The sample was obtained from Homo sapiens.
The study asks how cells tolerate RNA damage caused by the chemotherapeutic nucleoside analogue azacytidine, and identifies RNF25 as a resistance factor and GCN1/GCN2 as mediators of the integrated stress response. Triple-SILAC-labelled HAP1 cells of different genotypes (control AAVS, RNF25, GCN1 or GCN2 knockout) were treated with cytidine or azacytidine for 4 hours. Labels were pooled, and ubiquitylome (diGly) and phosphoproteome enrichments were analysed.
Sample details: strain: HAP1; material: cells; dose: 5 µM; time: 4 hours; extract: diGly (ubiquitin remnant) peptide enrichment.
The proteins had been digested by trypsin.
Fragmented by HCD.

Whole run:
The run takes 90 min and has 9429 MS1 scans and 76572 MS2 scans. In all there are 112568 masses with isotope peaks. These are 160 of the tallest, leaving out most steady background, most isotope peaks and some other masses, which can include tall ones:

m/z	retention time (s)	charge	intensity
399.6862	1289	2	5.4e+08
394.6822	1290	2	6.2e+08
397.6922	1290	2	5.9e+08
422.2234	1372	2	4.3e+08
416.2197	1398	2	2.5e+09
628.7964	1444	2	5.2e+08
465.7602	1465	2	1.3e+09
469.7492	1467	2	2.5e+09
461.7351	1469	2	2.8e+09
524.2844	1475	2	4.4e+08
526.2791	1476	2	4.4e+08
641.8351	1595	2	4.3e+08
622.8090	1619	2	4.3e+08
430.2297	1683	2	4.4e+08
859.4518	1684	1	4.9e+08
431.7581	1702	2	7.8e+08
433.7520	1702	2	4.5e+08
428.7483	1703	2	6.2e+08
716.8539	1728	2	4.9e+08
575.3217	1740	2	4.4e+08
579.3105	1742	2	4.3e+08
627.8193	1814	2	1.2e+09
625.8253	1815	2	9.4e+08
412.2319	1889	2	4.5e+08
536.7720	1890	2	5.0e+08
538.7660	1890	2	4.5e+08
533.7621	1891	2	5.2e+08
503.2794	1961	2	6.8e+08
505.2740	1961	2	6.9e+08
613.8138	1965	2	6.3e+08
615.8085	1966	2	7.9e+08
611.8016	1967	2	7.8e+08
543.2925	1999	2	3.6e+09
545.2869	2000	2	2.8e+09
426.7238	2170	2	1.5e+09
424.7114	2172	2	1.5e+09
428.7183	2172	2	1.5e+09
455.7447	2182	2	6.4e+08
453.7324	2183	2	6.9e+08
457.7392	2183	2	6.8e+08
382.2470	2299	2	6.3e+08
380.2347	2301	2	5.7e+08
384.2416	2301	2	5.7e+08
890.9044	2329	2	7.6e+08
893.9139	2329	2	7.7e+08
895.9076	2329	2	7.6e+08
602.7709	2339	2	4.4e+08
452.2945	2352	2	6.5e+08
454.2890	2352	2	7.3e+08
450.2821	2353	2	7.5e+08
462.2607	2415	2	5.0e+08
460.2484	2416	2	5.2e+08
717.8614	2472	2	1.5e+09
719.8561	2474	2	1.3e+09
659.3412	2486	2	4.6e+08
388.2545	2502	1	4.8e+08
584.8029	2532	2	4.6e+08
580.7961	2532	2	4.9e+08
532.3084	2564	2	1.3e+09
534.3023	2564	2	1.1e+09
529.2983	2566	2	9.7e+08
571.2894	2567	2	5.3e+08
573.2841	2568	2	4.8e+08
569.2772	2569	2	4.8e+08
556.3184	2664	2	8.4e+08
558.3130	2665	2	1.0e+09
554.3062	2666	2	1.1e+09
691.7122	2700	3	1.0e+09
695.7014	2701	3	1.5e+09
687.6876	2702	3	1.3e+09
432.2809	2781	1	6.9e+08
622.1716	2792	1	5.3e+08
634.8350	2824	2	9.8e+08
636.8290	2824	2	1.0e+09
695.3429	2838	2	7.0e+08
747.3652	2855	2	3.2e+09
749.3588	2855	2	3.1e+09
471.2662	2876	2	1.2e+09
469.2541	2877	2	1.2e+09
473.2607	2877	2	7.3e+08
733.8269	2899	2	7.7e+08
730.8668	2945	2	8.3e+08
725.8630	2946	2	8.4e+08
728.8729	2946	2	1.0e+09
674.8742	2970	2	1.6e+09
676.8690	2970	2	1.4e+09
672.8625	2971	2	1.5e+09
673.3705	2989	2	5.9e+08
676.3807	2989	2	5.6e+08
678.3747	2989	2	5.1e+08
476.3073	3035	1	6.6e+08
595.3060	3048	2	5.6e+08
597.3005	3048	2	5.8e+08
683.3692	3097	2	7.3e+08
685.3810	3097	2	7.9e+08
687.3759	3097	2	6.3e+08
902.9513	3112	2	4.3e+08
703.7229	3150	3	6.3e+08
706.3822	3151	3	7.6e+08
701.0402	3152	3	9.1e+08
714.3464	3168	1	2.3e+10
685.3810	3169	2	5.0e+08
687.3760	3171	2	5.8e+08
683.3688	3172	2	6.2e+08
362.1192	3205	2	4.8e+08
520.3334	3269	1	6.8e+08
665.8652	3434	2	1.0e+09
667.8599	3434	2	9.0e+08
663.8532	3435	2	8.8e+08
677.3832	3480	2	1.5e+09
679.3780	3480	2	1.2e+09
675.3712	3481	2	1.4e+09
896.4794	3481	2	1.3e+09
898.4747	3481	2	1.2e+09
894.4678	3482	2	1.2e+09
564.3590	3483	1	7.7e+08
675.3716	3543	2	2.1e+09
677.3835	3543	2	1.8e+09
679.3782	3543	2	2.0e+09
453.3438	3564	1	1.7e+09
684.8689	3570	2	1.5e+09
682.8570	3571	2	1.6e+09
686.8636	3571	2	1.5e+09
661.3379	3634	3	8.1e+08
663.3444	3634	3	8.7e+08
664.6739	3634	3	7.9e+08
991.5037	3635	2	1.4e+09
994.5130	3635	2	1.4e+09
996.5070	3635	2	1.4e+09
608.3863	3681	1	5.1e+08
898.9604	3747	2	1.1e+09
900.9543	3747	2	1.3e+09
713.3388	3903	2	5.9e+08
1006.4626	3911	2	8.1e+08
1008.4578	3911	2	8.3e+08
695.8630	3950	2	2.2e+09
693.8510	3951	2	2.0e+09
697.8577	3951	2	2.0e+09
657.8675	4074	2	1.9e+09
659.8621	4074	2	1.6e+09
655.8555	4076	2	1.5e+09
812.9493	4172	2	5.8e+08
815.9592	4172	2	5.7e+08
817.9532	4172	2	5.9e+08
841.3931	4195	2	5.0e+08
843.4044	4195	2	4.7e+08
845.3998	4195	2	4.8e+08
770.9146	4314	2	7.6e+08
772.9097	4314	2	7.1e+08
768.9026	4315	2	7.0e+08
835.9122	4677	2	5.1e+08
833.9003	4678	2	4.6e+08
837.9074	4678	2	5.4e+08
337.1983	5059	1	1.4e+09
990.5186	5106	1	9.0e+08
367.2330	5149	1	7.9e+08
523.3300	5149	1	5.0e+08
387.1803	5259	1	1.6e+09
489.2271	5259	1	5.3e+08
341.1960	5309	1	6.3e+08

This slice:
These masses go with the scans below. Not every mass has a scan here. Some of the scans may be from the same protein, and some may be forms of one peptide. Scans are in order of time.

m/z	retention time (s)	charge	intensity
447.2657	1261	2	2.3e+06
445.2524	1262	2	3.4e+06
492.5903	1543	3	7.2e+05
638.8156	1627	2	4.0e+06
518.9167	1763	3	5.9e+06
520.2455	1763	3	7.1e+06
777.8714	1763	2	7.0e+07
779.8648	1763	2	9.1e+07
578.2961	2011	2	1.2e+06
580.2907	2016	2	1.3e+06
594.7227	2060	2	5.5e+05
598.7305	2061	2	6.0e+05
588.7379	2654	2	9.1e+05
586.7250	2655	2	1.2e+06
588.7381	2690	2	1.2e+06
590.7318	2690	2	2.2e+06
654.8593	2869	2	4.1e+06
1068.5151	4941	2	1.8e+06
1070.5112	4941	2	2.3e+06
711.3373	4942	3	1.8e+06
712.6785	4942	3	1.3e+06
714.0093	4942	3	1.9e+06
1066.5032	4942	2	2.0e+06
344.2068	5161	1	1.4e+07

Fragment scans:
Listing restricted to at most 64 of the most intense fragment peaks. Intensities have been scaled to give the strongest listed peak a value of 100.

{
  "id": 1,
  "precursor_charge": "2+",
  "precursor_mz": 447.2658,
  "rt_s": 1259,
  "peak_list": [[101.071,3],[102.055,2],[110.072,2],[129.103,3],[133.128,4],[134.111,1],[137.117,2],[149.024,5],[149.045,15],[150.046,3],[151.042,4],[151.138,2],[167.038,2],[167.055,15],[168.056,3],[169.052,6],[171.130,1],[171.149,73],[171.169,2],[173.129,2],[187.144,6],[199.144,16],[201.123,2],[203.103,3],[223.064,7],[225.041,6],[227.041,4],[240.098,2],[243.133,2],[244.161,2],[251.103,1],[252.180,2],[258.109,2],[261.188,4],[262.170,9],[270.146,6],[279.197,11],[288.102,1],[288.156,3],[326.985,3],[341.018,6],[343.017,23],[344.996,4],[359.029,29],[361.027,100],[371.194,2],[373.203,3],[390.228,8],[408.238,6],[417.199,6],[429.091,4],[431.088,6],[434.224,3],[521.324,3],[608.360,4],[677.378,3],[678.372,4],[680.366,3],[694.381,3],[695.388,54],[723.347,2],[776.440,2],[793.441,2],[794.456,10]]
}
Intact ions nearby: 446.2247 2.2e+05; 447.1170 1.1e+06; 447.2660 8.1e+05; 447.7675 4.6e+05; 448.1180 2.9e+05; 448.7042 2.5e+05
Peak labels: 151.138 [y(1)]; 279.197 [y(2)]; 408.238 [y(3)]; 521.324 [y(4)]; 608.360 [y(5)]; 695.388 [y(6)]; 794.456 [y(7)]; 199.144 [b(2)]; 133.128 [y(1)-H2O]; 134.111 [y(1)-NH3]; 261.188 [y(2)-H2O]; 262.170 [y(2)-NH3]; 390.228 [y(3)-H2O]; 677.378 [y(6)-H2O]; 776.440 [y(7)-H2O]; 171.149 [a(2)]; 270.146 [int SSI-H2O]; 288.156 [int SSI]; 371.194 [int IEQ]; 417.199 [int SSIE]; 101.071 [imm Q]; 102.055 [imm E]
Possible peptides:
  VVSSIEQK(+4.03) (0.99)
From: 14-3-3 protein zeta/delta (YWHAZ, P63104)

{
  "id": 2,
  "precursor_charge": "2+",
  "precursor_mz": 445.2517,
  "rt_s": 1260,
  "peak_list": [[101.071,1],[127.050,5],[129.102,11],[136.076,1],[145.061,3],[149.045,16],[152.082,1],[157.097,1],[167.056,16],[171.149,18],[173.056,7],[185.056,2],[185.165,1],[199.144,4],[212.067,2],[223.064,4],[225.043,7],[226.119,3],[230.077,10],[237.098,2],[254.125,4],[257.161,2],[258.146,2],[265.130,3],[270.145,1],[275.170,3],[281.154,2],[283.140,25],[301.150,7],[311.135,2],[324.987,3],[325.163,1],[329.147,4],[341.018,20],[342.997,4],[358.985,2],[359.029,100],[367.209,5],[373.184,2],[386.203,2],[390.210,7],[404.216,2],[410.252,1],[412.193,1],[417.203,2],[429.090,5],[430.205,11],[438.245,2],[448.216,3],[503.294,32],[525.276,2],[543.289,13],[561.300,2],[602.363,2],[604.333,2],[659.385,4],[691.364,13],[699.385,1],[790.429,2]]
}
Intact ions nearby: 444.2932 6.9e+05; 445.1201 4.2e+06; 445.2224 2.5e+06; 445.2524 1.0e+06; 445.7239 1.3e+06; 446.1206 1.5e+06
Relative to scan 1, this peptide measures about 4.03 Da lighter. Shared peaks include scan 1's b(2). Shifted by that mass: scan 1's y(2) to 275.170, y(3) to 404.216, y(5) to 604.333, y(6) to 691.364, y(7) to 790.429.
Peak labels: 275.170 [y(2)]; 404.216 [y(3)]; 604.333 [y(5)]; 691.364 [y(6)]; 790.429 [y(7)]; 199.144 [b(2)]; 129.102 [y(1)-H2O]; 257.161 [y(2)-H2O]; 258.146 [y(2)-NH3]; 386.203 [y(3)-H2O]; 171.149 [a(2)]; 101.071 [imm Q]
Possible peptides:
  VVSSIEQK (0.90)
From: 14-3-3 protein zeta/delta (YWHAZ, P63104)

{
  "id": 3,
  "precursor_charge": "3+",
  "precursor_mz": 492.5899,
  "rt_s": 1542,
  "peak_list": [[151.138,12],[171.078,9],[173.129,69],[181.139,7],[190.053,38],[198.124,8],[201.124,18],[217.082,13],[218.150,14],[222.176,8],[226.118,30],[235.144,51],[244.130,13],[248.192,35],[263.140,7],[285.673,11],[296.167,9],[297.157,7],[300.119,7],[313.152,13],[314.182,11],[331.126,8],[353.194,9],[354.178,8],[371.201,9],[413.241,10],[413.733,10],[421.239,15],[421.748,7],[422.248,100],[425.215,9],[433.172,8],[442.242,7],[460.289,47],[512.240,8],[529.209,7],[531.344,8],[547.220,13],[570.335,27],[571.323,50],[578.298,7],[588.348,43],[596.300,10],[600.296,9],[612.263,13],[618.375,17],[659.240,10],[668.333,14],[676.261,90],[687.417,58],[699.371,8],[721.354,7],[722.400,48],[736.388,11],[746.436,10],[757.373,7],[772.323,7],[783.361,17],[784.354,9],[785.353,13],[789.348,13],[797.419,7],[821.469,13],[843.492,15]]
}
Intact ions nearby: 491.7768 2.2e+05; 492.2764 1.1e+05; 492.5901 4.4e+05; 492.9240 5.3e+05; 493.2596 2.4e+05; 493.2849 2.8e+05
Peak labels: 218.150 [y(2)]; 460.289 [y(3)]; 588.348 [y(4)]; 687.417 [y(5)]; 190.053 [b(1)]; 433.172 [b(3)]; 547.220 [b(4)]; 676.261 [b(5)]; 789.348 [b(6)]; 201.124 [y(2)-NH3]; 570.335 [y(4)-H2O]; 571.323 [y(4)-NH3]; 529.209 [b(4)-H2O]; 612.263 [b(5)-CH4SO]; 659.240 [b(5)-NH3]; 772.323 [b(6)-NH3]; 442.242 [int QK(+114.04)A]
Possible peptides:
  (+42.01)-M(+15.99)DKNELVQK(+114.04)AK (0.98)
From: 14-3-3 protein zeta/delta (YWHAZ, P63104)

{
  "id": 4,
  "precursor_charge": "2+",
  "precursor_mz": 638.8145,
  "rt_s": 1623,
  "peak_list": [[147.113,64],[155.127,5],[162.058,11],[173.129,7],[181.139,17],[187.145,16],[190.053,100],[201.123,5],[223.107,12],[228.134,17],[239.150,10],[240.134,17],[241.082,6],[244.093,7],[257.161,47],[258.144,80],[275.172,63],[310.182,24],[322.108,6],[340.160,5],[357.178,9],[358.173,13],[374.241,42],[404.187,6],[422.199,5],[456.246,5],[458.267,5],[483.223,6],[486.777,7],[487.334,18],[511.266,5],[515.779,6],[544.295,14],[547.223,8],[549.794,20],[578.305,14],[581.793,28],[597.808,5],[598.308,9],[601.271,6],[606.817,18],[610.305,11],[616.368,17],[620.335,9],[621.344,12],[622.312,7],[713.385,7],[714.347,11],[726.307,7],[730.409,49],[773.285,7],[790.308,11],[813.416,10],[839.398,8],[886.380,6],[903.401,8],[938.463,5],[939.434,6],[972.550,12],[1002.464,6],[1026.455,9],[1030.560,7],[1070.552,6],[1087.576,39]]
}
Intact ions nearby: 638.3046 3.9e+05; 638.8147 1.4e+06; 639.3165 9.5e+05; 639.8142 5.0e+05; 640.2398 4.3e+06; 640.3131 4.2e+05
Peak labels: 147.113 [y(1)]; 275.172 [y(2)]; 374.241 [y(3)]; 616.368 [y(5)]; 730.409 [y(6)]; 972.550 [y(7)]; 486.777 [y(7)++]; 1087.576 [y(8)]; 544.295 [y(8)++]; 190.053 [b(1)]; 547.223 [b(3)]; 790.308 [b(5)]; 1002.464 [b(7)]; 257.161 [y(2)-H2O]; 258.144 [y(2)-NH3]; 713.385 [y(6)-NH3]; 1070.552 [y(8)-NH3]; 241.082 [b(2)-CH4SO]; 483.223 [b(3)-CH4SO]; 726.307 [b(5)-CH4SO]; 773.285 [b(5)-NH3]; 938.463 [b(7)-CH4SO]; 162.058 [a(1)]; 606.817 [p-CH4SO++]; 228.134 [int VQ]; 244.093 [int NE]; 357.178 [int NEL]; 358.173 [int DK(+114.04)]; 456.246 [int NELV]
Possible peptides:
  (+42.01)-M(+15.99)DK(+114.04)NELVQK (0.99)
From: 14-3-3 protein zeta/delta (YWHAZ, P63104)

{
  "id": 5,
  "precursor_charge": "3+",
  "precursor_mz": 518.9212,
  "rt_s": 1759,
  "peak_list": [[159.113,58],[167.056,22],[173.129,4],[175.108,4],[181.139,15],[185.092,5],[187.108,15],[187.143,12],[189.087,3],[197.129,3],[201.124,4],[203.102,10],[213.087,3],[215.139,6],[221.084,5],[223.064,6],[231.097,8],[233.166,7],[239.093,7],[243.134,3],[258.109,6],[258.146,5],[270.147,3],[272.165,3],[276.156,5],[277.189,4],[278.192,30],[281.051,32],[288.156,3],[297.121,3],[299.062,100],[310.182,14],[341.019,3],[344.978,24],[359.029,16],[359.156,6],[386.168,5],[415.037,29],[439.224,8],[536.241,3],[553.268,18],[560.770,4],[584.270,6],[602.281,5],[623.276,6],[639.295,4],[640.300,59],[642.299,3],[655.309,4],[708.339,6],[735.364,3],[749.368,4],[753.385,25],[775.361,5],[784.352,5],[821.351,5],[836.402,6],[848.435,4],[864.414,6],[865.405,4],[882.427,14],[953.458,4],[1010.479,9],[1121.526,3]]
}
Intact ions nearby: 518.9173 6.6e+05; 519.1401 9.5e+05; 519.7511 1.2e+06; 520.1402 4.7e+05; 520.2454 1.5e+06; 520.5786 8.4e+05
Peak labels: 181.139 [y(1)]; 310.182 [y(2)]; 439.224 [y(3)]; 553.268 [y(4)]; 640.300 [y(5)]; 753.385 [y(6)]; 882.427 [y(7)]; 953.458 [y(8)]; 1010.479 [y(9)]; 187.108 [b(2)]; 288.156 [b(3)]; 602.281 [b(6)]; 536.241 [y(4)-NH3]; 623.276 [y(5)-NH3]; 864.414 [y(7)-H2O]; 865.405 [y(7)-NH3]; 1121.526 [y(10)-NH3]; 560.770 [y(10)-H2O++]; 270.147 [b(3)-H2O]; 584.270 [b(6)-H2O]; 655.309 [b(7)-H2O]; 784.352 [b(8)-H2O]; 159.113 [a(2)]; 173.129 [int VT-CO]; 201.124 [int VT]; 203.102 [int TE-CO]; 213.087 [int TE-H2O]; 215.139 [int EL-CO]; 231.097 [int TE]; 243.134 [int EL]; 258.109 [int EQ]; 359.156 [int TEQ]; 386.168 [int EQGA]
Possible peptides:
  SVTEQGAELSNEER(+6.02) (0.90)
From: 14-3-3 protein zeta/delta (YWHAZ, P63104)

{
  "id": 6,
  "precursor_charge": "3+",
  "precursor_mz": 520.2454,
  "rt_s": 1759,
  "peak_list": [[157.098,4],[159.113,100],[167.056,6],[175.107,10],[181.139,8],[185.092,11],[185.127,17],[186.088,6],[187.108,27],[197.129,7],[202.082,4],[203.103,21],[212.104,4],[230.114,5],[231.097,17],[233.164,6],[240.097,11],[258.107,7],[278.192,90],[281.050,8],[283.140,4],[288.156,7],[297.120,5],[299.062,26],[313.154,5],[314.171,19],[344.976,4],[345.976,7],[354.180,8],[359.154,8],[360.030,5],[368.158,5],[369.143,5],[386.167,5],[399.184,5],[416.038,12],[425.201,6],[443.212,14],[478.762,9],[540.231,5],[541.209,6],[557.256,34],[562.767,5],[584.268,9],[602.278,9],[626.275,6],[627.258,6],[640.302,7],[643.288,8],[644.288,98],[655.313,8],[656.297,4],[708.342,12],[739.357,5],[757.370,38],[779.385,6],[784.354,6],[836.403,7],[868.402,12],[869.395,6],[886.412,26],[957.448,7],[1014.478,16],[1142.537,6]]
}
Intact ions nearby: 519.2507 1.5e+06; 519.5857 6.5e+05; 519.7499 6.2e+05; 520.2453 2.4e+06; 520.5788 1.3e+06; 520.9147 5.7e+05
Against scan 5, this peptide measures about 3.97 Da heavier. Shared peaks include that scan's b(2), b(3) and b(6). Shifted by that mass: scan 5's y(5) to 644.288, y(6) to 757.370, y(7) to 886.412, y(8) to 957.448.
Peak labels: 185.127 [y(1)]; 314.171 [y(2)]; 443.212 [y(3)]; 557.256 [y(4)]; 644.288 [y(5)]; 757.370 [y(6)]; 886.412 [y(7)]; 957.448 [y(8)]; 1014.478 [y(9)]; 1142.537 [y(10)]; 187.108 [b(2)]; 288.156 [b(3)]; 602.278 [b(6)]; 425.201 [y(3)-H2O]; 540.231 [y(4)-NH3]; 626.275 [y(5)-H2O]; 627.258 [y(5)-NH3]; 739.357 [y(6)-H2O]; 868.402 [y(7)-H2O]; 869.395 [y(7)-NH3]; 562.767 [y(10)-H2O++]; 399.184 [b(4)-H2O]; 584.268 [b(6)-H2O]; 655.313 [b(7)-H2O]; 656.297 [b(7)-NH3]; 784.354 [b(8)-H2O]; 159.113 [a(2)]; 186.088 [int QG]; 202.082 [int SN]; 203.103 [int TE-CO]; 230.114 [int EQ-CO]; 231.097 [int TE]; 240.097 [int EQ-H2O]; 258.107 [int EQ]; 359.154 [int TEQ]; 386.167 [int EQGA]
Possible peptides:
  SVTEQGAELSNEER(+10.01) (0.99)
From: 14-3-3 protein zeta/delta (YWHAZ, P63104)

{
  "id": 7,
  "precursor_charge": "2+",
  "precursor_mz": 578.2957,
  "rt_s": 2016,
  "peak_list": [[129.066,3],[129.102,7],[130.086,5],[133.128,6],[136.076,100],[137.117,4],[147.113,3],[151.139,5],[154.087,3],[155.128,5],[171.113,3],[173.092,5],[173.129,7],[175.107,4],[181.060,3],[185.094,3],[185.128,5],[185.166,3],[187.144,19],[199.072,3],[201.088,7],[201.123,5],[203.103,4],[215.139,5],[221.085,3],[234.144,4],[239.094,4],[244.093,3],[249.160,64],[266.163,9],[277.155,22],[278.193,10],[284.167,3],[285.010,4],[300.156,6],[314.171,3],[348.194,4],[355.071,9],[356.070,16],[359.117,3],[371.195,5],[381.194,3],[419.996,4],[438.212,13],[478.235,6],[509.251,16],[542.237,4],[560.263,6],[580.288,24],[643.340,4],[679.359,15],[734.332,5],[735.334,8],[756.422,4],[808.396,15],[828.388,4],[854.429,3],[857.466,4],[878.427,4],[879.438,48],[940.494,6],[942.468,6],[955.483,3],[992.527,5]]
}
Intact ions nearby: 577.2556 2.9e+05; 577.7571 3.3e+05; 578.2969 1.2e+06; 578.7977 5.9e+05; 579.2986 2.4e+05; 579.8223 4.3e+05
Peak labels: 151.139 [y(1)]; 266.163 [y(2)]; 381.194 [y(3)]; 438.212 [y(4)]; 509.251 [y(5)]; 580.288 [y(6)]; 679.359 [y(7)]; 808.396 [y(8)]; 879.438 [y(9)]; 992.527 [y(10)]; 277.155 [b(2)]; 348.194 [b(3)]; 133.128 [y(1)-H2O]; 249.160 [a(2)]; 129.066 [int AG]; 171.113 [int VA]; 173.092 [int AE-CO]; 185.128 [int LA]; 201.088 [int AE]; 244.093 [int AGD]; 300.156 [int AEV]; 314.171 [int LAE]; 371.195 [int AEVA]; 136.076 [imm Y]
Possible peptides:
  YLAEVAAGDDK(+4.03) (0.99)
From: 14-3-3 protein zeta/delta (YWHAZ, P63104)

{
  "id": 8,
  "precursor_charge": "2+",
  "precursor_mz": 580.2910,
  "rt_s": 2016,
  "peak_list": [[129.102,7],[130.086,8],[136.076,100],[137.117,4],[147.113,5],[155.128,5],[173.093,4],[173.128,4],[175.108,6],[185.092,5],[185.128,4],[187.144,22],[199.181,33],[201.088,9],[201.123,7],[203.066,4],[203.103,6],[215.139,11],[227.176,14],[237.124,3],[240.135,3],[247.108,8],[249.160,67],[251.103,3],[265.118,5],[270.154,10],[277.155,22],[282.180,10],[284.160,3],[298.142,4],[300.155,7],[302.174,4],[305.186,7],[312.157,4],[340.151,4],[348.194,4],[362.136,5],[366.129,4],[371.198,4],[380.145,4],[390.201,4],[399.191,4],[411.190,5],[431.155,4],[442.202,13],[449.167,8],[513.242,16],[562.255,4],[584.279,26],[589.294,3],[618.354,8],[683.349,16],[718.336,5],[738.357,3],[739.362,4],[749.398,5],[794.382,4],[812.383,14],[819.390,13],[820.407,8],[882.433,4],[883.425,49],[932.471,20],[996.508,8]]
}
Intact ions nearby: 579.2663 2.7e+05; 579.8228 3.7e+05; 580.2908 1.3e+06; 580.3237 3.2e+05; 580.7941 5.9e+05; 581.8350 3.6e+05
Against scan 7, the neutral mass is about 3.99 Da heavier. Recurring here: scan 7's b(2) and b(3). Moved by the same mass: that scan's y(1) to 155.128, y(2) to 270.154, y(4) to 442.202, y(5) to 513.242, y(6) to 584.279.
Peak labels: 155.128 [y(1)]; 270.154 [y(2)]; 442.202 [y(4)]; 513.242 [y(5)]; 584.279 [y(6)]; 683.349 [y(7)]; 812.383 [y(8)]; 883.425 [y(9)]; 996.508 [y(10)]; 277.155 [b(2)]; 348.194 [b(3)]; 137.117 [y(1)-H2O]; 794.382 [y(8)-H2O]; 249.160 [a(2)]; 173.093 [int AE-CO]; 185.128 [int LA]; 201.088 [int AE]; 300.155 [int AEV]; 136.076 [imm Y]
Possible peptides:
  YLAEVAAGDDK(+8.01) (0.99)
From: 14-3-3 protein zeta/delta (YWHAZ, P63104)

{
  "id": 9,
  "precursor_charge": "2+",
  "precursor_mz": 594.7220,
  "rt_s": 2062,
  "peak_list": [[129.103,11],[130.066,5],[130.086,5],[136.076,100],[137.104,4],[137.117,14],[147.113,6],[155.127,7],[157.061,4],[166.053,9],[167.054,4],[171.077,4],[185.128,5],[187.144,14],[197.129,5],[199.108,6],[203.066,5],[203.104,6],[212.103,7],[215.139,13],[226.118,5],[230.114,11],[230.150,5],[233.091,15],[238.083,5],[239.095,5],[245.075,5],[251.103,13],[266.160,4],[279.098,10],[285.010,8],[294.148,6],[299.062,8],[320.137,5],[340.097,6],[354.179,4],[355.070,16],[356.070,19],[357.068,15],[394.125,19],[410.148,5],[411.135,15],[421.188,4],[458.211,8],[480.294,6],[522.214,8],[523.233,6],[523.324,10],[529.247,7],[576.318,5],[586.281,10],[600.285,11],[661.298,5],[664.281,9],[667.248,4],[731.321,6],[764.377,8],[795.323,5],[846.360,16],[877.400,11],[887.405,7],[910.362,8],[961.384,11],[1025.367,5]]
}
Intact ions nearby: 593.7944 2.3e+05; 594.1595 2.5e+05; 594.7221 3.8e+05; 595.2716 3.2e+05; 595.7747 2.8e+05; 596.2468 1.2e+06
Peak labels: 147.113 [y(1)]; 294.148 [y(2)]; 522.214 [y(3)]; 664.281 [y(5)]; 795.323 [y(6)]; 910.362 [y(7)]; 1025.367 [y(8)]; 279.098 [b(2)]; 394.125 [b(3)]; 667.248 [b(6)]; 129.103 [y(1)-H2O]; 130.086 [y(1)-NH3]; 230.150 [y(2)-CH4SO]; 458.211 [y(3)-CH4SO]; 529.247 [y(4)-CH4SO]; 600.285 [y(5)-CH4SO]; 731.321 [y(6)-CH4SO]; 961.384 [y(8)-CH4SO]; 251.103 [a(2)]; 136.076 [imm Y]
Possible peptides:
  YDDMAAC[+125.0477]M[+15.9949]K (0.90)
From: 14-3-3 protein zeta/delta (YWHAZ, P63104)

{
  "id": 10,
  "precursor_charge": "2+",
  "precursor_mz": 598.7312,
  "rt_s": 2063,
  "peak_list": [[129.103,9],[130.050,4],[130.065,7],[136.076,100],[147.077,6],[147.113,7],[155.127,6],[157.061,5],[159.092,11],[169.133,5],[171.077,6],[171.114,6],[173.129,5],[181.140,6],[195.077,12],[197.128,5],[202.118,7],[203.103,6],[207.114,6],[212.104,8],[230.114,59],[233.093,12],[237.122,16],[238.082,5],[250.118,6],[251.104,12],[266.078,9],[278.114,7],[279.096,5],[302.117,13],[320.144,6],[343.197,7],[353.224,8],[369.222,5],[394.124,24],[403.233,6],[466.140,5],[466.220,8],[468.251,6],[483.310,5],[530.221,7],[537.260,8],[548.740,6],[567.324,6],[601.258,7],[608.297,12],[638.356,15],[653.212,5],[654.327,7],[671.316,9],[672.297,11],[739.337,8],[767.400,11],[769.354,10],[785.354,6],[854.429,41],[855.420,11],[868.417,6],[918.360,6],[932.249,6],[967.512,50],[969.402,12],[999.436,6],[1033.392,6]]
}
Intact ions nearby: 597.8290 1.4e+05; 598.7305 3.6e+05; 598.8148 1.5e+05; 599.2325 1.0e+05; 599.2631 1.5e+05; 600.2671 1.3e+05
Relative to scan 9, this peptide measures about 8.02 Da heavier. The peaks in common include scan 9's b(2) and b(3). Shifted by that mass: that scan's y(1) to 155.127, y(3) to 530.221, y(5) to 672.297, y(7) to 918.360, y(8) to 1033.392.
Peak labels: 155.127 [y(1)]; 530.221 [y(3)]; 601.258 [y(4)]; 672.297 [y(5)]; 918.360 [y(7)]; 1033.392 [y(8)]; 279.096 [b(2)]; 394.124 [b(3)]; 466.220 [y(3)-CH4SO]; 537.260 [y(4)-CH4SO]; 608.297 [y(5)-CH4SO]; 739.337 [y(6)-CH4SO]; 251.104 [a(2)]; 136.076 [imm Y]
Possible peptides:
  YDDMAAC[+125.0477]M[+15.9949]K[+8.0142] (0.85)
  anything else (0.15)
From: 14-3-3 protein zeta/delta (YWHAZ, P63104)

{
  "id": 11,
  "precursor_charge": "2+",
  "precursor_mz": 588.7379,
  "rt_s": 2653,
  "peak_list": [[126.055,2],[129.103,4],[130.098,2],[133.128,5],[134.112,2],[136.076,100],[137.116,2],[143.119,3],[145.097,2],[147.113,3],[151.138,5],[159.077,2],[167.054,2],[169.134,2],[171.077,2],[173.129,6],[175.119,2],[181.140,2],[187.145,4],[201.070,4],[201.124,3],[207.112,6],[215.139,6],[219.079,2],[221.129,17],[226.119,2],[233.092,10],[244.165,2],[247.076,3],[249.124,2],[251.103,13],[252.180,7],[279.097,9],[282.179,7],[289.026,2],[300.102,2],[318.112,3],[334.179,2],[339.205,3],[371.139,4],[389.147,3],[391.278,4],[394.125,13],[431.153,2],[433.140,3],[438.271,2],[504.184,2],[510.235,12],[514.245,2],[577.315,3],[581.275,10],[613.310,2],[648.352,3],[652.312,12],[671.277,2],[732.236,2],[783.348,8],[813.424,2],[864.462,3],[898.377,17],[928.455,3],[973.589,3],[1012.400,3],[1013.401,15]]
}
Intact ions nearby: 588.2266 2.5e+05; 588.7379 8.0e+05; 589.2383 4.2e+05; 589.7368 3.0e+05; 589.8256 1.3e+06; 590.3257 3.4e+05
Against scan 9, the neutral mass is about 11.97 Da lighter. The peaks in common include scan 9's b(2) and b(3). Moved by the same mass: scan 9's y(2) to 282.179, y(3) to 510.235, y(5) to 652.312, y(6) to 783.348, y(7) to 898.377.
Peak labels: 151.138 [y(1)]; 282.179 [y(2)]; 510.235 [y(3)]; 581.275 [y(4)]; 652.312 [y(5)]; 783.348 [y(6)]; 898.377 [y(7)]; 1013.401 [y(8)]; 279.097 [b(2)]; 394.125 [b(3)]; 133.128 [y(1)-H2O]; 134.112 [y(1)-NH3]; 251.103 [a(2)]; 219.079 [int DM-CO]; 247.076 [int DM]; 300.102 [int AC[+125.0477]]; 318.112 [int DMA]; 371.139 [int AAC[+125.0477]]; 389.147 [int DMAA]; 433.140 [int DDMA]; 136.076 [imm Y]
Possible peptides:
  YDDMAAC[+125.0477]MK[+4.0251] (0.90)
From: 14-3-3 protein zeta/delta (YWHAZ, P63104)

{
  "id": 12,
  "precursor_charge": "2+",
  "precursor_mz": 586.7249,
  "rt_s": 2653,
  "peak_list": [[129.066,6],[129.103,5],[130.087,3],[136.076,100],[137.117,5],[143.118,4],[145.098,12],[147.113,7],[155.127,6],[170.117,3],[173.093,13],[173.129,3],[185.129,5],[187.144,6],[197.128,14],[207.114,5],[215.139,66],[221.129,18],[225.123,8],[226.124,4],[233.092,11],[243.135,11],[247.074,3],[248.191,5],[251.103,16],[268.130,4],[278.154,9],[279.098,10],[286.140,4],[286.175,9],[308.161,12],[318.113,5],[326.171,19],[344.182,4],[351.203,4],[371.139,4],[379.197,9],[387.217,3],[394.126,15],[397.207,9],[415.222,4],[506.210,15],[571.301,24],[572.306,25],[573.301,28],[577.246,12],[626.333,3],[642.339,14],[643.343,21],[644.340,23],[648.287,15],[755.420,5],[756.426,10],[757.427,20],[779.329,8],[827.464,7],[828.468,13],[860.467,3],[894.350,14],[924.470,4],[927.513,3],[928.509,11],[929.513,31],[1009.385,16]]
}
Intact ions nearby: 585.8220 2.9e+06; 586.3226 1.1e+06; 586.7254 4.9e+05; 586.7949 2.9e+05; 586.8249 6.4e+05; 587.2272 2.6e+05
Against scan 11, this peptide measures about 4.03 Da lighter. Recurring here: scan 11's b(2) and b(3). Shifted by that mass: scan 11's y(1) to 147.113, y(2) to 278.154, y(3) to 506.210, y(4) to 577.246, y(5) to 648.287.
Peak labels: 147.113 [y(1)]; 278.154 [y(2)]; 506.210 [y(3)]; 577.246 [y(4)]; 648.287 [y(5)]; 779.329 [y(6)]; 894.350 [y(7)]; 1009.385 [y(8)]; 279.098 [b(2)]; 394.126 [b(3)]; 129.103 [y(1)-H2O]; 130.087 [y(1)-NH3]; 251.103 [a(2)]; 318.113 [int DMA]; 371.139 [int AAC[+125.0477]]; 136.076 [imm Y]
Possible peptides:
  YDDMAAC[+125.0477]MK (0.90)
From: 14-3-3 protein zeta/delta (YWHAZ, P63104)

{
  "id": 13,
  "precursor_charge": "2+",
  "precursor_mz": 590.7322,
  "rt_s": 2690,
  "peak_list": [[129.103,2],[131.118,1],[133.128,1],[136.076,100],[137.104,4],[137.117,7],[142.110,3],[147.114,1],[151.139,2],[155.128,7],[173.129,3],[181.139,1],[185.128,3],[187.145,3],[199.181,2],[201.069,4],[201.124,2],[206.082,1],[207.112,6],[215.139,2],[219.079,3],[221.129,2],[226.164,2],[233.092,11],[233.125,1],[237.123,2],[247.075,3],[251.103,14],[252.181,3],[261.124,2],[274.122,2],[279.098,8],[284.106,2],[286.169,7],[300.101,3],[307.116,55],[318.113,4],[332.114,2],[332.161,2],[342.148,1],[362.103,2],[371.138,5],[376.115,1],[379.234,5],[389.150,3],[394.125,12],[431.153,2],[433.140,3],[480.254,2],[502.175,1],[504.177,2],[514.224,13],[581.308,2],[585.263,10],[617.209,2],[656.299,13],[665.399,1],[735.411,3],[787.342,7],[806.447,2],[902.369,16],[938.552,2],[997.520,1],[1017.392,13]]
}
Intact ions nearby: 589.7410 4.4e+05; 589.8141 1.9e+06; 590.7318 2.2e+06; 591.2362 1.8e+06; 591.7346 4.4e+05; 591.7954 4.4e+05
Relative to scan 12, this peptide measures about 8.01 Da heavier. Shared peaks include scan 12's b(2) and b(3). Moved by the same mass: scan 12's y(1) to 155.128, y(2) to 286.169, y(3) to 514.224, y(4) to 585.263, y(5) to 656.299.
Peak labels: 155.128 [y(1)]; 286.169 [y(2)]; 514.224 [y(3)]; 585.263 [y(4)]; 656.299 [y(5)]; 787.342 [y(6)]; 902.369 [y(7)]; 1017.392 [y(8)]; 279.098 [b(2)]; 394.125 [b(3)]; 137.117 [y(1)-H2O]; 376.115 [b(3)-H2O]; 251.103 [a(2)]; 219.079 [int DM-CO]; 247.075 [int DM]; 274.122 [int MAA]; 300.101 [int AC[+125.0477]]; 318.113 [int DMA]; 362.103 [int DDM]; 371.138 [int AAC[+125.0477]]; 389.150 [int DMAA]; 433.140 [int DDMA]; 136.076 [imm Y]
Possible peptides:
  YDDMAAC[+125.0477]MK[+8.0142] (0.90)
From: 14-3-3 protein zeta/delta (YWHAZ, P63104)

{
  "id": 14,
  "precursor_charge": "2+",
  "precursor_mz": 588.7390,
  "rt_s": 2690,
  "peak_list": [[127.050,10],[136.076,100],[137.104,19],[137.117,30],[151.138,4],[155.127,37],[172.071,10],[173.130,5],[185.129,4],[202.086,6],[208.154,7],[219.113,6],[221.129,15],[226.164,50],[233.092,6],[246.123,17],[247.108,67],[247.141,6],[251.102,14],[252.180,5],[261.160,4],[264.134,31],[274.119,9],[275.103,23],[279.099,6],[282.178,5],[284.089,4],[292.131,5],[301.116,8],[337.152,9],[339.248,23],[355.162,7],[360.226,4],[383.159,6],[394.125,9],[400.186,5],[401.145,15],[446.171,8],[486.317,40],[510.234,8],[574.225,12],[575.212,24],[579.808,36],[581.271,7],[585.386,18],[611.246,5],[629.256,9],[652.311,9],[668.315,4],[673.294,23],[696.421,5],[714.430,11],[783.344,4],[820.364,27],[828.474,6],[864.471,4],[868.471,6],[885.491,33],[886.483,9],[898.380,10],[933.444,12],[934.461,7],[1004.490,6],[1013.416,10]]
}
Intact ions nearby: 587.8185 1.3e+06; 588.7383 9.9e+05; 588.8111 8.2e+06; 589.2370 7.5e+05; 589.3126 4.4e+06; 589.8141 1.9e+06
The same precursor as scan 11. The peaks in common include scan 11's y(1), y(2), y(3), y(4), y(5), y(6), y(7) and y(8).
Peak labels: 151.138 [y(1)]; 282.178 [y(2)]; 510.234 [y(3)]; 581.271 [y(4)]; 652.311 [y(5)]; 783.344 [y(6)]; 898.380 [y(7)]; 1013.416 [y(8)]; 279.099 [b(2)]; 394.125 [b(3)]; 251.102 [a(2)]; 136.076 [imm Y]
Possible peptides:
  YDDMAAC[+125.0477]MK[+4.0251] (0.90)
From: 14-3-3 protein zeta/delta (YWHAZ, P63104)

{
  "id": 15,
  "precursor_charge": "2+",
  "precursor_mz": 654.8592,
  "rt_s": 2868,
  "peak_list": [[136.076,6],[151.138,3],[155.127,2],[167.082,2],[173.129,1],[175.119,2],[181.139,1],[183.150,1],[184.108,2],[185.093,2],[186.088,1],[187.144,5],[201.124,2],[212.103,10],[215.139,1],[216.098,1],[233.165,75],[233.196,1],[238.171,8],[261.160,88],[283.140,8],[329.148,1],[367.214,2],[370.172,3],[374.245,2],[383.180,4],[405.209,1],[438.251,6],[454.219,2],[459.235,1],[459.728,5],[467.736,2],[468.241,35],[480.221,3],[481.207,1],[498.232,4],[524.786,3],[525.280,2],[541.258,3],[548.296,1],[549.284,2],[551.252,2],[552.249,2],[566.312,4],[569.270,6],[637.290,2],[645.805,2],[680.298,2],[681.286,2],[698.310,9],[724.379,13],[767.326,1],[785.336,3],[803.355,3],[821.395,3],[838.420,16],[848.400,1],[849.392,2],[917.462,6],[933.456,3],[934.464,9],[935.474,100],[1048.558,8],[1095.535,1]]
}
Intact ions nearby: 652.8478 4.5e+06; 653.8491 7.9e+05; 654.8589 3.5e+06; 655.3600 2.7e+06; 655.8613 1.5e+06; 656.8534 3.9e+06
Peak labels: 151.138 [y(1)]; 238.171 [y(2)]; 367.214 [y(3)]; 438.251 [y(4)]; 566.312 [y(5)]; 724.379 [y(7)]; 838.420 [y(8)]; 935.474 [y(9)]; 468.241 [y(9)++]; 1048.558 [y(10)]; 524.786 [y(10)++]; 261.160 [b(2)]; 374.245 [b(3)]; 548.296 [y(5)-H2O]; 549.284 [y(5)-NH3]; 821.395 [y(8)-NH3]; 917.462 [y(9)-H2O]; 459.235 [y(9)-H2O++]; 459.728 [y(9)-NH3++]; 233.165 [a(2)]; 184.108 [int PN-CO]; 186.088 [int NA]; 212.103 [int PN]; 216.098 [int SQ]; 283.140 [int PNA]; 329.148 [int QAE]; 370.172 [int PNAS]; 498.232 [int PNASQ]; 569.270 [int PNASQA]
Possible peptides:
  FLIPNASQAESK(+4.03) (0.99)
From: 14-3-3 protein zeta/delta (YWHAZ, P63104)

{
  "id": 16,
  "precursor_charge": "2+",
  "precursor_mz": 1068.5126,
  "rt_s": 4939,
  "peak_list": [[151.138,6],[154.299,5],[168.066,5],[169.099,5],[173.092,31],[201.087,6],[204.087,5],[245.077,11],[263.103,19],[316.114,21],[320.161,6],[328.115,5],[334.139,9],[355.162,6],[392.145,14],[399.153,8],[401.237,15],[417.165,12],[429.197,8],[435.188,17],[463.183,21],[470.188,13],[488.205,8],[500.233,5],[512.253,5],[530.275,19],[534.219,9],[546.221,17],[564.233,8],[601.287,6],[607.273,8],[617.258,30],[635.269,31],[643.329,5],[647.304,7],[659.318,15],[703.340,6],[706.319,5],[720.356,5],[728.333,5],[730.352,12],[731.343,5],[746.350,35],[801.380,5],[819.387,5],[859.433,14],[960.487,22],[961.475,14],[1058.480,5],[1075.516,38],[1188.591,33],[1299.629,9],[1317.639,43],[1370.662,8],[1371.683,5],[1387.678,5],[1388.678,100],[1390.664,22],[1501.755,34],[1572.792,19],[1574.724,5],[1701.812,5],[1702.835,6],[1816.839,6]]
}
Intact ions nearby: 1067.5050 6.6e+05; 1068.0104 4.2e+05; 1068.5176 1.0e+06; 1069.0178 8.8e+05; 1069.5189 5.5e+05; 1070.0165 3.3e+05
Peak labels: 151.138 [y(1)]; 401.237 [y(3)]; 530.275 [y(4)]; 659.318 [y(5)]; 746.350 [y(6)]; 859.433 [y(7)]; 960.487 [y(8)]; 1075.516 [y(9)]; 1188.591 [y(10)]; 1317.639 [y(11)]; 1388.678 [y(12)]; 1501.755 [y(13)]; 1572.792 [y(14)]; 1816.839 [y(16)]; 173.092 [b(2)]; 320.161 [b(3)]; 435.188 [b(4)]; 564.233 [b(5)]; 635.269 [b(6)]; 819.387 [b(8)]; 1390.664 [b(13)]; 728.333 [y(6)-H2O]; 1058.480 [y(9)-NH3]; 1299.629 [y(11)-H2O]; 1370.662 [y(12)-H2O]; 546.221 [b(5)-H2O]; 617.258 [b(6)-H2O]; 730.352 [b(7)-H2O]; 801.380 [b(8)-H2O]; 607.273 [a(6)]; 201.087 [int EA]; 245.077 [int DE]; 263.103 [int FD]; 316.114 [int DEA]; 334.139 [int AFD]; 392.145 [int FDE]; 429.197 [int DEAI]; 463.183 [int AFDE]
Possible peptides:
  TAFDEAIAELDTLSEESYK(+4.03) (0.99)
From: 14-3-3 protein zeta/delta (YWHAZ, P63104)

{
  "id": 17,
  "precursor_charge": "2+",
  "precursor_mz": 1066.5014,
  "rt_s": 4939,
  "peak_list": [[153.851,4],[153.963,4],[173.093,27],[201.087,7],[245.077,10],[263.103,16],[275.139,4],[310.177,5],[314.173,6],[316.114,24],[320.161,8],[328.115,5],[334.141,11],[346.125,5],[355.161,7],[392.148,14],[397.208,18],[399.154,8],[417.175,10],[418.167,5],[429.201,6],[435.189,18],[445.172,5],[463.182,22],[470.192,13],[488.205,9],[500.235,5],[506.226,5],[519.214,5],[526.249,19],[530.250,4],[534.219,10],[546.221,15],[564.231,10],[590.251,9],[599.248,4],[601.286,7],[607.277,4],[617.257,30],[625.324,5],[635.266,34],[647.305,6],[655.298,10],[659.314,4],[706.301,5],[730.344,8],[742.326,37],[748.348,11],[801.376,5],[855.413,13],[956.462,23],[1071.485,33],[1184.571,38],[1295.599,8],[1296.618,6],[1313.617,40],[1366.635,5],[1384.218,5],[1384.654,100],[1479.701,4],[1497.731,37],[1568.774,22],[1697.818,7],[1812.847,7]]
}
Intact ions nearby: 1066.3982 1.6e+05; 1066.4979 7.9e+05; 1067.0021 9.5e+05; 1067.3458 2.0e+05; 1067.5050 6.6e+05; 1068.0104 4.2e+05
Compared with scan 16, the neutral mass is about 4.02 Da lighter. The peaks in common include scan 16's b(2), b(3), b(4), b(5) and b(6). Moved by the same mass: that scan's y(3) to 397.208, y(4) to 526.249, y(5) to 655.298, y(6) to 742.326, y(7) to 855.413.
Peak labels: 310.177 [y(2)]; 397.208 [y(3)]; 526.249 [y(4)]; 655.298 [y(5)]; 742.326 [y(6)]; 855.413 [y(7)]; 956.462 [y(8)]; 1071.485 [y(9)]; 1184.571 [y(10)]; 1313.617 [y(11)]; 1384.654 [y(12)]; 1497.731 [y(13)]; 1568.774 [y(14)]; 1697.818 [y(15)]; 1812.847 [y(16)]; 173.093 [b(2)]; 320.161 [b(3)]; 435.189 [b(4)]; 564.231 [b(5)]; 635.266 [b(6)]; 748.348 [b(7)]; 1295.599 [y(11)-H2O]; 1366.635 [y(12)-H2O]; 417.175 [b(4)-H2O]; 546.221 [b(5)-H2O]; 617.257 [b(6)-H2O]; 730.344 [b(7)-H2O]; 801.376 [b(8)-H2O]; 607.277 [a(6)]; 201.087 [int EA]; 245.077 [int DE]; 263.103 [int FD]; 314.173 [int EAI]; 316.114 [int DEA]; 328.115 [int SEE-H2O]; 334.141 [int AFD]; 346.125 [int SEE]; 392.148 [int FDE]; 429.201 [int DEAI]; 463.182 [int AFDE]
Possible peptides:
  TAFDEAIAELDTLSEESYK (0.99)
From: 14-3-3 protein zeta/delta (YWHAZ, P63104)

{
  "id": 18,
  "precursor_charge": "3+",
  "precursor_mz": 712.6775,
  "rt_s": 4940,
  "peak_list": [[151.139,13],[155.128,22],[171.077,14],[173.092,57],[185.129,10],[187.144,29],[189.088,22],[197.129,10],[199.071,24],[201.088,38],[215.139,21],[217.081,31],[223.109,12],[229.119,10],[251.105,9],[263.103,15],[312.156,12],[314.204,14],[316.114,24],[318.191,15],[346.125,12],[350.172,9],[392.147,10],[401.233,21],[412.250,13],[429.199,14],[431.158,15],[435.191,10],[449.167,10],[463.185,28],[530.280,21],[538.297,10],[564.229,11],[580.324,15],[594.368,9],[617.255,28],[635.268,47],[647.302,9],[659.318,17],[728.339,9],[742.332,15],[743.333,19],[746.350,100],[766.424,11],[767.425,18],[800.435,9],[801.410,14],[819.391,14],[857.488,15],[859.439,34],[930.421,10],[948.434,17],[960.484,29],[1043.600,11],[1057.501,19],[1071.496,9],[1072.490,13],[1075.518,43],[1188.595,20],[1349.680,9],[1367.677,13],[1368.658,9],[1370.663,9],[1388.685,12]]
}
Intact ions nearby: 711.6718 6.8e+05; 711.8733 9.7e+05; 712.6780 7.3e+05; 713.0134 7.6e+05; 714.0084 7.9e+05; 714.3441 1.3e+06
The same neutral mass as scan 16, in a different charge state and at about the same time. The peaks in common include scan 16's y(4), y(5), y(6), y(7), y(8), y(9), y(10) and y(12).
Peak labels: 151.139 [y(1)]; 314.204 [y(2)]; 401.233 [y(3)]; 530.280 [y(4)]; 659.318 [y(5)]; 746.350 [y(6)]; 859.439 [y(7)]; 960.484 [y(8)]; 1075.518 [y(9)]; 1188.595 [y(10)]; 1388.685 [y(12)]; 173.092 [b(2)]; 435.191 [b(4)]; 564.229 [b(5)]; 635.268 [b(6)]; 819.391 [b(8)]; 948.434 [b(9)]; 728.339 [y(6)-H2O]; 1057.501 [y(9)-H2O]; 1370.663 [y(12)-H2O]; 617.255 [b(6)-H2O]; 930.421 [b(9)-H2O]; 185.129 [int AI]; 187.144 [int TL-CO]; 189.088 [int DT-CO]; 197.129 [int TL-H2O]; 199.071 [int DT-H2O]; 201.088 [int EA]; 215.139 [int TL]; 217.081 [int DT]; 223.109 [int SY-CO]; 229.119 [int LD]; 251.105 [int SY]; 263.103 [int FD]; 316.114 [int DEA]; 346.125 [int SEE]; 392.147 [int FDE]; 429.199 [int DEAI]; 463.185 [int AFDE]
Possible peptides:
  TAFDEAIAELDTLSEESYK(+4.03) (0.99)
From: 14-3-3 protein zeta/delta (YWHAZ, P63104)

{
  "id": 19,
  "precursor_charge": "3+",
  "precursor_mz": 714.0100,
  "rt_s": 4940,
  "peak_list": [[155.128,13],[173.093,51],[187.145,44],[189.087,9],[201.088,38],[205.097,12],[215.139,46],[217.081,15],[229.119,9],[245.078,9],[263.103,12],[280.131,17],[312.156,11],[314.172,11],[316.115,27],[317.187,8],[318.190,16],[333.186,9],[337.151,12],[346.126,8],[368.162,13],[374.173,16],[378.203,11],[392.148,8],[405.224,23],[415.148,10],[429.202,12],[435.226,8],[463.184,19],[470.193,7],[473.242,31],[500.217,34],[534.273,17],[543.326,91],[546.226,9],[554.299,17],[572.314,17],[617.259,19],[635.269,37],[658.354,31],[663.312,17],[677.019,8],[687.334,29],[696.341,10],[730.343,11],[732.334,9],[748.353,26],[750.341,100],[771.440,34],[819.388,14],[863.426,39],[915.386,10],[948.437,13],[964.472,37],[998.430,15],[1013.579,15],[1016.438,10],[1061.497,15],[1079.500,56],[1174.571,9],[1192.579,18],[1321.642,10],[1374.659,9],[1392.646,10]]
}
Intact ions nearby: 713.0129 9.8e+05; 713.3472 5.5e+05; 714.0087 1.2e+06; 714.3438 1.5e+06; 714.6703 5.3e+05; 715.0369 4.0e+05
Relative to scan 17, this peptide measures about 8.02 Da heavier. Shared peaks include scan 17's b(2), b(6) and b(7). Moved by the same mass: that scan's y(2) to 318.190, y(3) to 405.224, y(4) to 534.273, y(5) to 663.312, y(6) to 750.341.
Peak labels: 155.128 [y(1)]; 318.190 [y(2)]; 405.224 [y(3)]; 534.273 [y(4)]; 663.312 [y(5)]; 750.341 [y(6)]; 863.426 [y(7)]; 964.472 [y(8)]; 1079.500 [y(9)]; 1192.579 [y(10)]; 1321.642 [y(11)]; 1392.646 [y(12)]; 173.093 [b(2)]; 635.269 [b(6)]; 748.353 [b(7)]; 819.388 [b(8)]; 948.437 [b(9)]; 1061.497 [b(10)]; 732.334 [y(6)-H2O]; 1174.571 [y(10)-H2O]; 1374.659 [y(12)-H2O]; 546.226 [b(5)-H2O]; 617.259 [b(6)-H2O]; 730.343 [b(7)-H2O]; 187.145 [int TL-CO]; 189.087 [int DT-CO]; 201.088 [int EA]; 215.139 [int TL]; 217.081 [int DT]; 229.119 [int LD]; 245.078 [int DE]; 263.103 [int FD]; 314.172 [int EAI]; 316.115 [int DEA]; 346.126 [int SEE]; 392.148 [int FDE]; 429.202 [int DEAI]; 463.184 [int AFDE]
Possible peptides:
  TAFDEAIAELDTLSEESYK(+8.01) (0.99)
From: 14-3-3 protein zeta/delta (YWHAZ, P63104)

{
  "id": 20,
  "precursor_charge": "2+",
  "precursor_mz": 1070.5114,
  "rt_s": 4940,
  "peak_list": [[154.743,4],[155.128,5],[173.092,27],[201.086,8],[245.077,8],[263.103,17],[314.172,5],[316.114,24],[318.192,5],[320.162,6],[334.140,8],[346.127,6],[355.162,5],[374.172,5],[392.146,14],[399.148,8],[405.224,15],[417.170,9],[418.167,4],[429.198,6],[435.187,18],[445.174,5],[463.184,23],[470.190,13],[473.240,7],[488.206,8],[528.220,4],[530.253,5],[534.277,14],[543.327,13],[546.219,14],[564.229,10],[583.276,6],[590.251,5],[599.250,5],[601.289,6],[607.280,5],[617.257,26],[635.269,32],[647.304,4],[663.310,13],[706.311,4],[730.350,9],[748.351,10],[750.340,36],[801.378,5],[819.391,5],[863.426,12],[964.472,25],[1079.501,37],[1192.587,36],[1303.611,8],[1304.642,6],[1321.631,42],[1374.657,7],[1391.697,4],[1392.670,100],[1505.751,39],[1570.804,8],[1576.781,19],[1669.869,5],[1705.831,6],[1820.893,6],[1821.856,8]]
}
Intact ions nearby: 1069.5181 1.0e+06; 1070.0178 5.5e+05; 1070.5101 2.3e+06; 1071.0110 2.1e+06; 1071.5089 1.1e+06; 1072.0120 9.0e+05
Same neutral mass as scan 19, in a different charge state and at about the same time. The peaks in common include scan 19's y(5), y(6), y(7), y(8), y(9), y(10), y(11) and y(12).
Peak labels: 155.128 [y(1)]; 318.192 [y(2)]; 405.224 [y(3)]; 663.310 [y(5)]; 750.340 [y(6)]; 863.426 [y(7)]; 964.472 [y(8)]; 1079.501 [y(9)]; 1192.587 [y(10)]; 1321.631 [y(11)]; 1392.670 [y(12)]; 1505.751 [y(13)]; 1576.781 [y(14)]; 1705.831 [y(15)]; 173.092 [b(2)]; 320.162 [b(3)]; 435.187 [b(4)]; 564.229 [b(5)]; 635.269 [b(6)]; 748.351 [b(7)]; 819.391 [b(8)]; 1303.611 [y(11)-H2O]; 1374.657 [y(12)-H2O]; 546.219 [b(5)-H2O]; 617.257 [b(6)-H2O]; 730.350 [b(7)-H2O]; 801.378 [b(8)-H2O]; 201.086 [int EA]; 245.077 [int DE]; 263.103 [int FD]; 314.172 [int EAI]; 316.114 [int DEA]; 334.140 [int AFD]; 346.127 [int SEE]; 392.146 [int FDE]; 429.198 [int DEAI]; 463.184 [int AFDE]
Possible peptides:
  TAFDEAIAELDTLSEESYK(+8.01) (0.99)
From: 14-3-3 protein zeta/delta (YWHAZ, P63104)

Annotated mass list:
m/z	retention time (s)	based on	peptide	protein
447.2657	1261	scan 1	VVSSIEQK(+4.03)	YWHAZ
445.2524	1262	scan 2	VVSSIEQK	YWHAZ
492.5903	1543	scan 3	(+42.01)-M(+15.99)DKNELVQK(+114.04)AK	YWHAZ
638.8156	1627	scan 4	(+42.01)-M(+15.99)DK(+114.04)NELVQK	YWHAZ
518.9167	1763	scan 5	SVTEQGAELSNEER(+6.02)	YWHAZ
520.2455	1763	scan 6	SVTEQGAELSNEER(+10.01)	YWHAZ
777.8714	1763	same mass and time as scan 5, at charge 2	SVTEQGAELSNEER(+6.02)	YWHAZ
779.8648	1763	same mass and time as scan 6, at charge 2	SVTEQGAELSNEER(+10.01)	YWHAZ
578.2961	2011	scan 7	YLAEVAAGDDK(+4.03)	YWHAZ
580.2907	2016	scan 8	YLAEVAAGDDK(+8.01)	YWHAZ
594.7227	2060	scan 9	YDDMAAC[+125.0477]M[+15.9949]K	YWHAZ
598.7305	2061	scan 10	YDDMAAC[+125.0477]M[+15.9949]K[+8.0142]	YWHAZ
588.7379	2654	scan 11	YDDMAAC[+125.0477]MK[+4.0251]	YWHAZ
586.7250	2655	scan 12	YDDMAAC[+125.0477]MK	YWHAZ
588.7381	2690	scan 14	YDDMAAC[+125.0477]MK[+4.0251]	YWHAZ
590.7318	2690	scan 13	YDDMAAC[+125.0477]MK[+8.0142]	YWHAZ
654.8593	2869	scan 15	FLIPNASQAESK(+4.03)	YWHAZ
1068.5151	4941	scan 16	TAFDEAIAELDTLSEESYK(+4.03)	YWHAZ
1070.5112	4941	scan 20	TAFDEAIAELDTLSEESYK(+8.01)	YWHAZ
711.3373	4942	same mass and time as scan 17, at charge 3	TAFDEAIAELDTLSEESYK	YWHAZ
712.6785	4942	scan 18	TAFDEAIAELDTLSEESYK(+4.03)	YWHAZ
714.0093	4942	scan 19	TAFDEAIAELDTLSEESYK(+8.01)	YWHAZ
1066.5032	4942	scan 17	TAFDEAIAELDTLSEESYK	YWHAZ
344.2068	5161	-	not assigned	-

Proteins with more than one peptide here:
- Scans 1, 2, 3, 4, 5, 6, 7, 8, 9, 10, 11, 12, 13, 14, 15, 16, 17, 18, 19 and 20: 8 peptides of 14-3-3 protein zeta/delta (YWHAZ, P63104). These scans cover residues 1-11, 19-41, 61-68, 104-115, 128-138 and 194-212 of its 245 residues.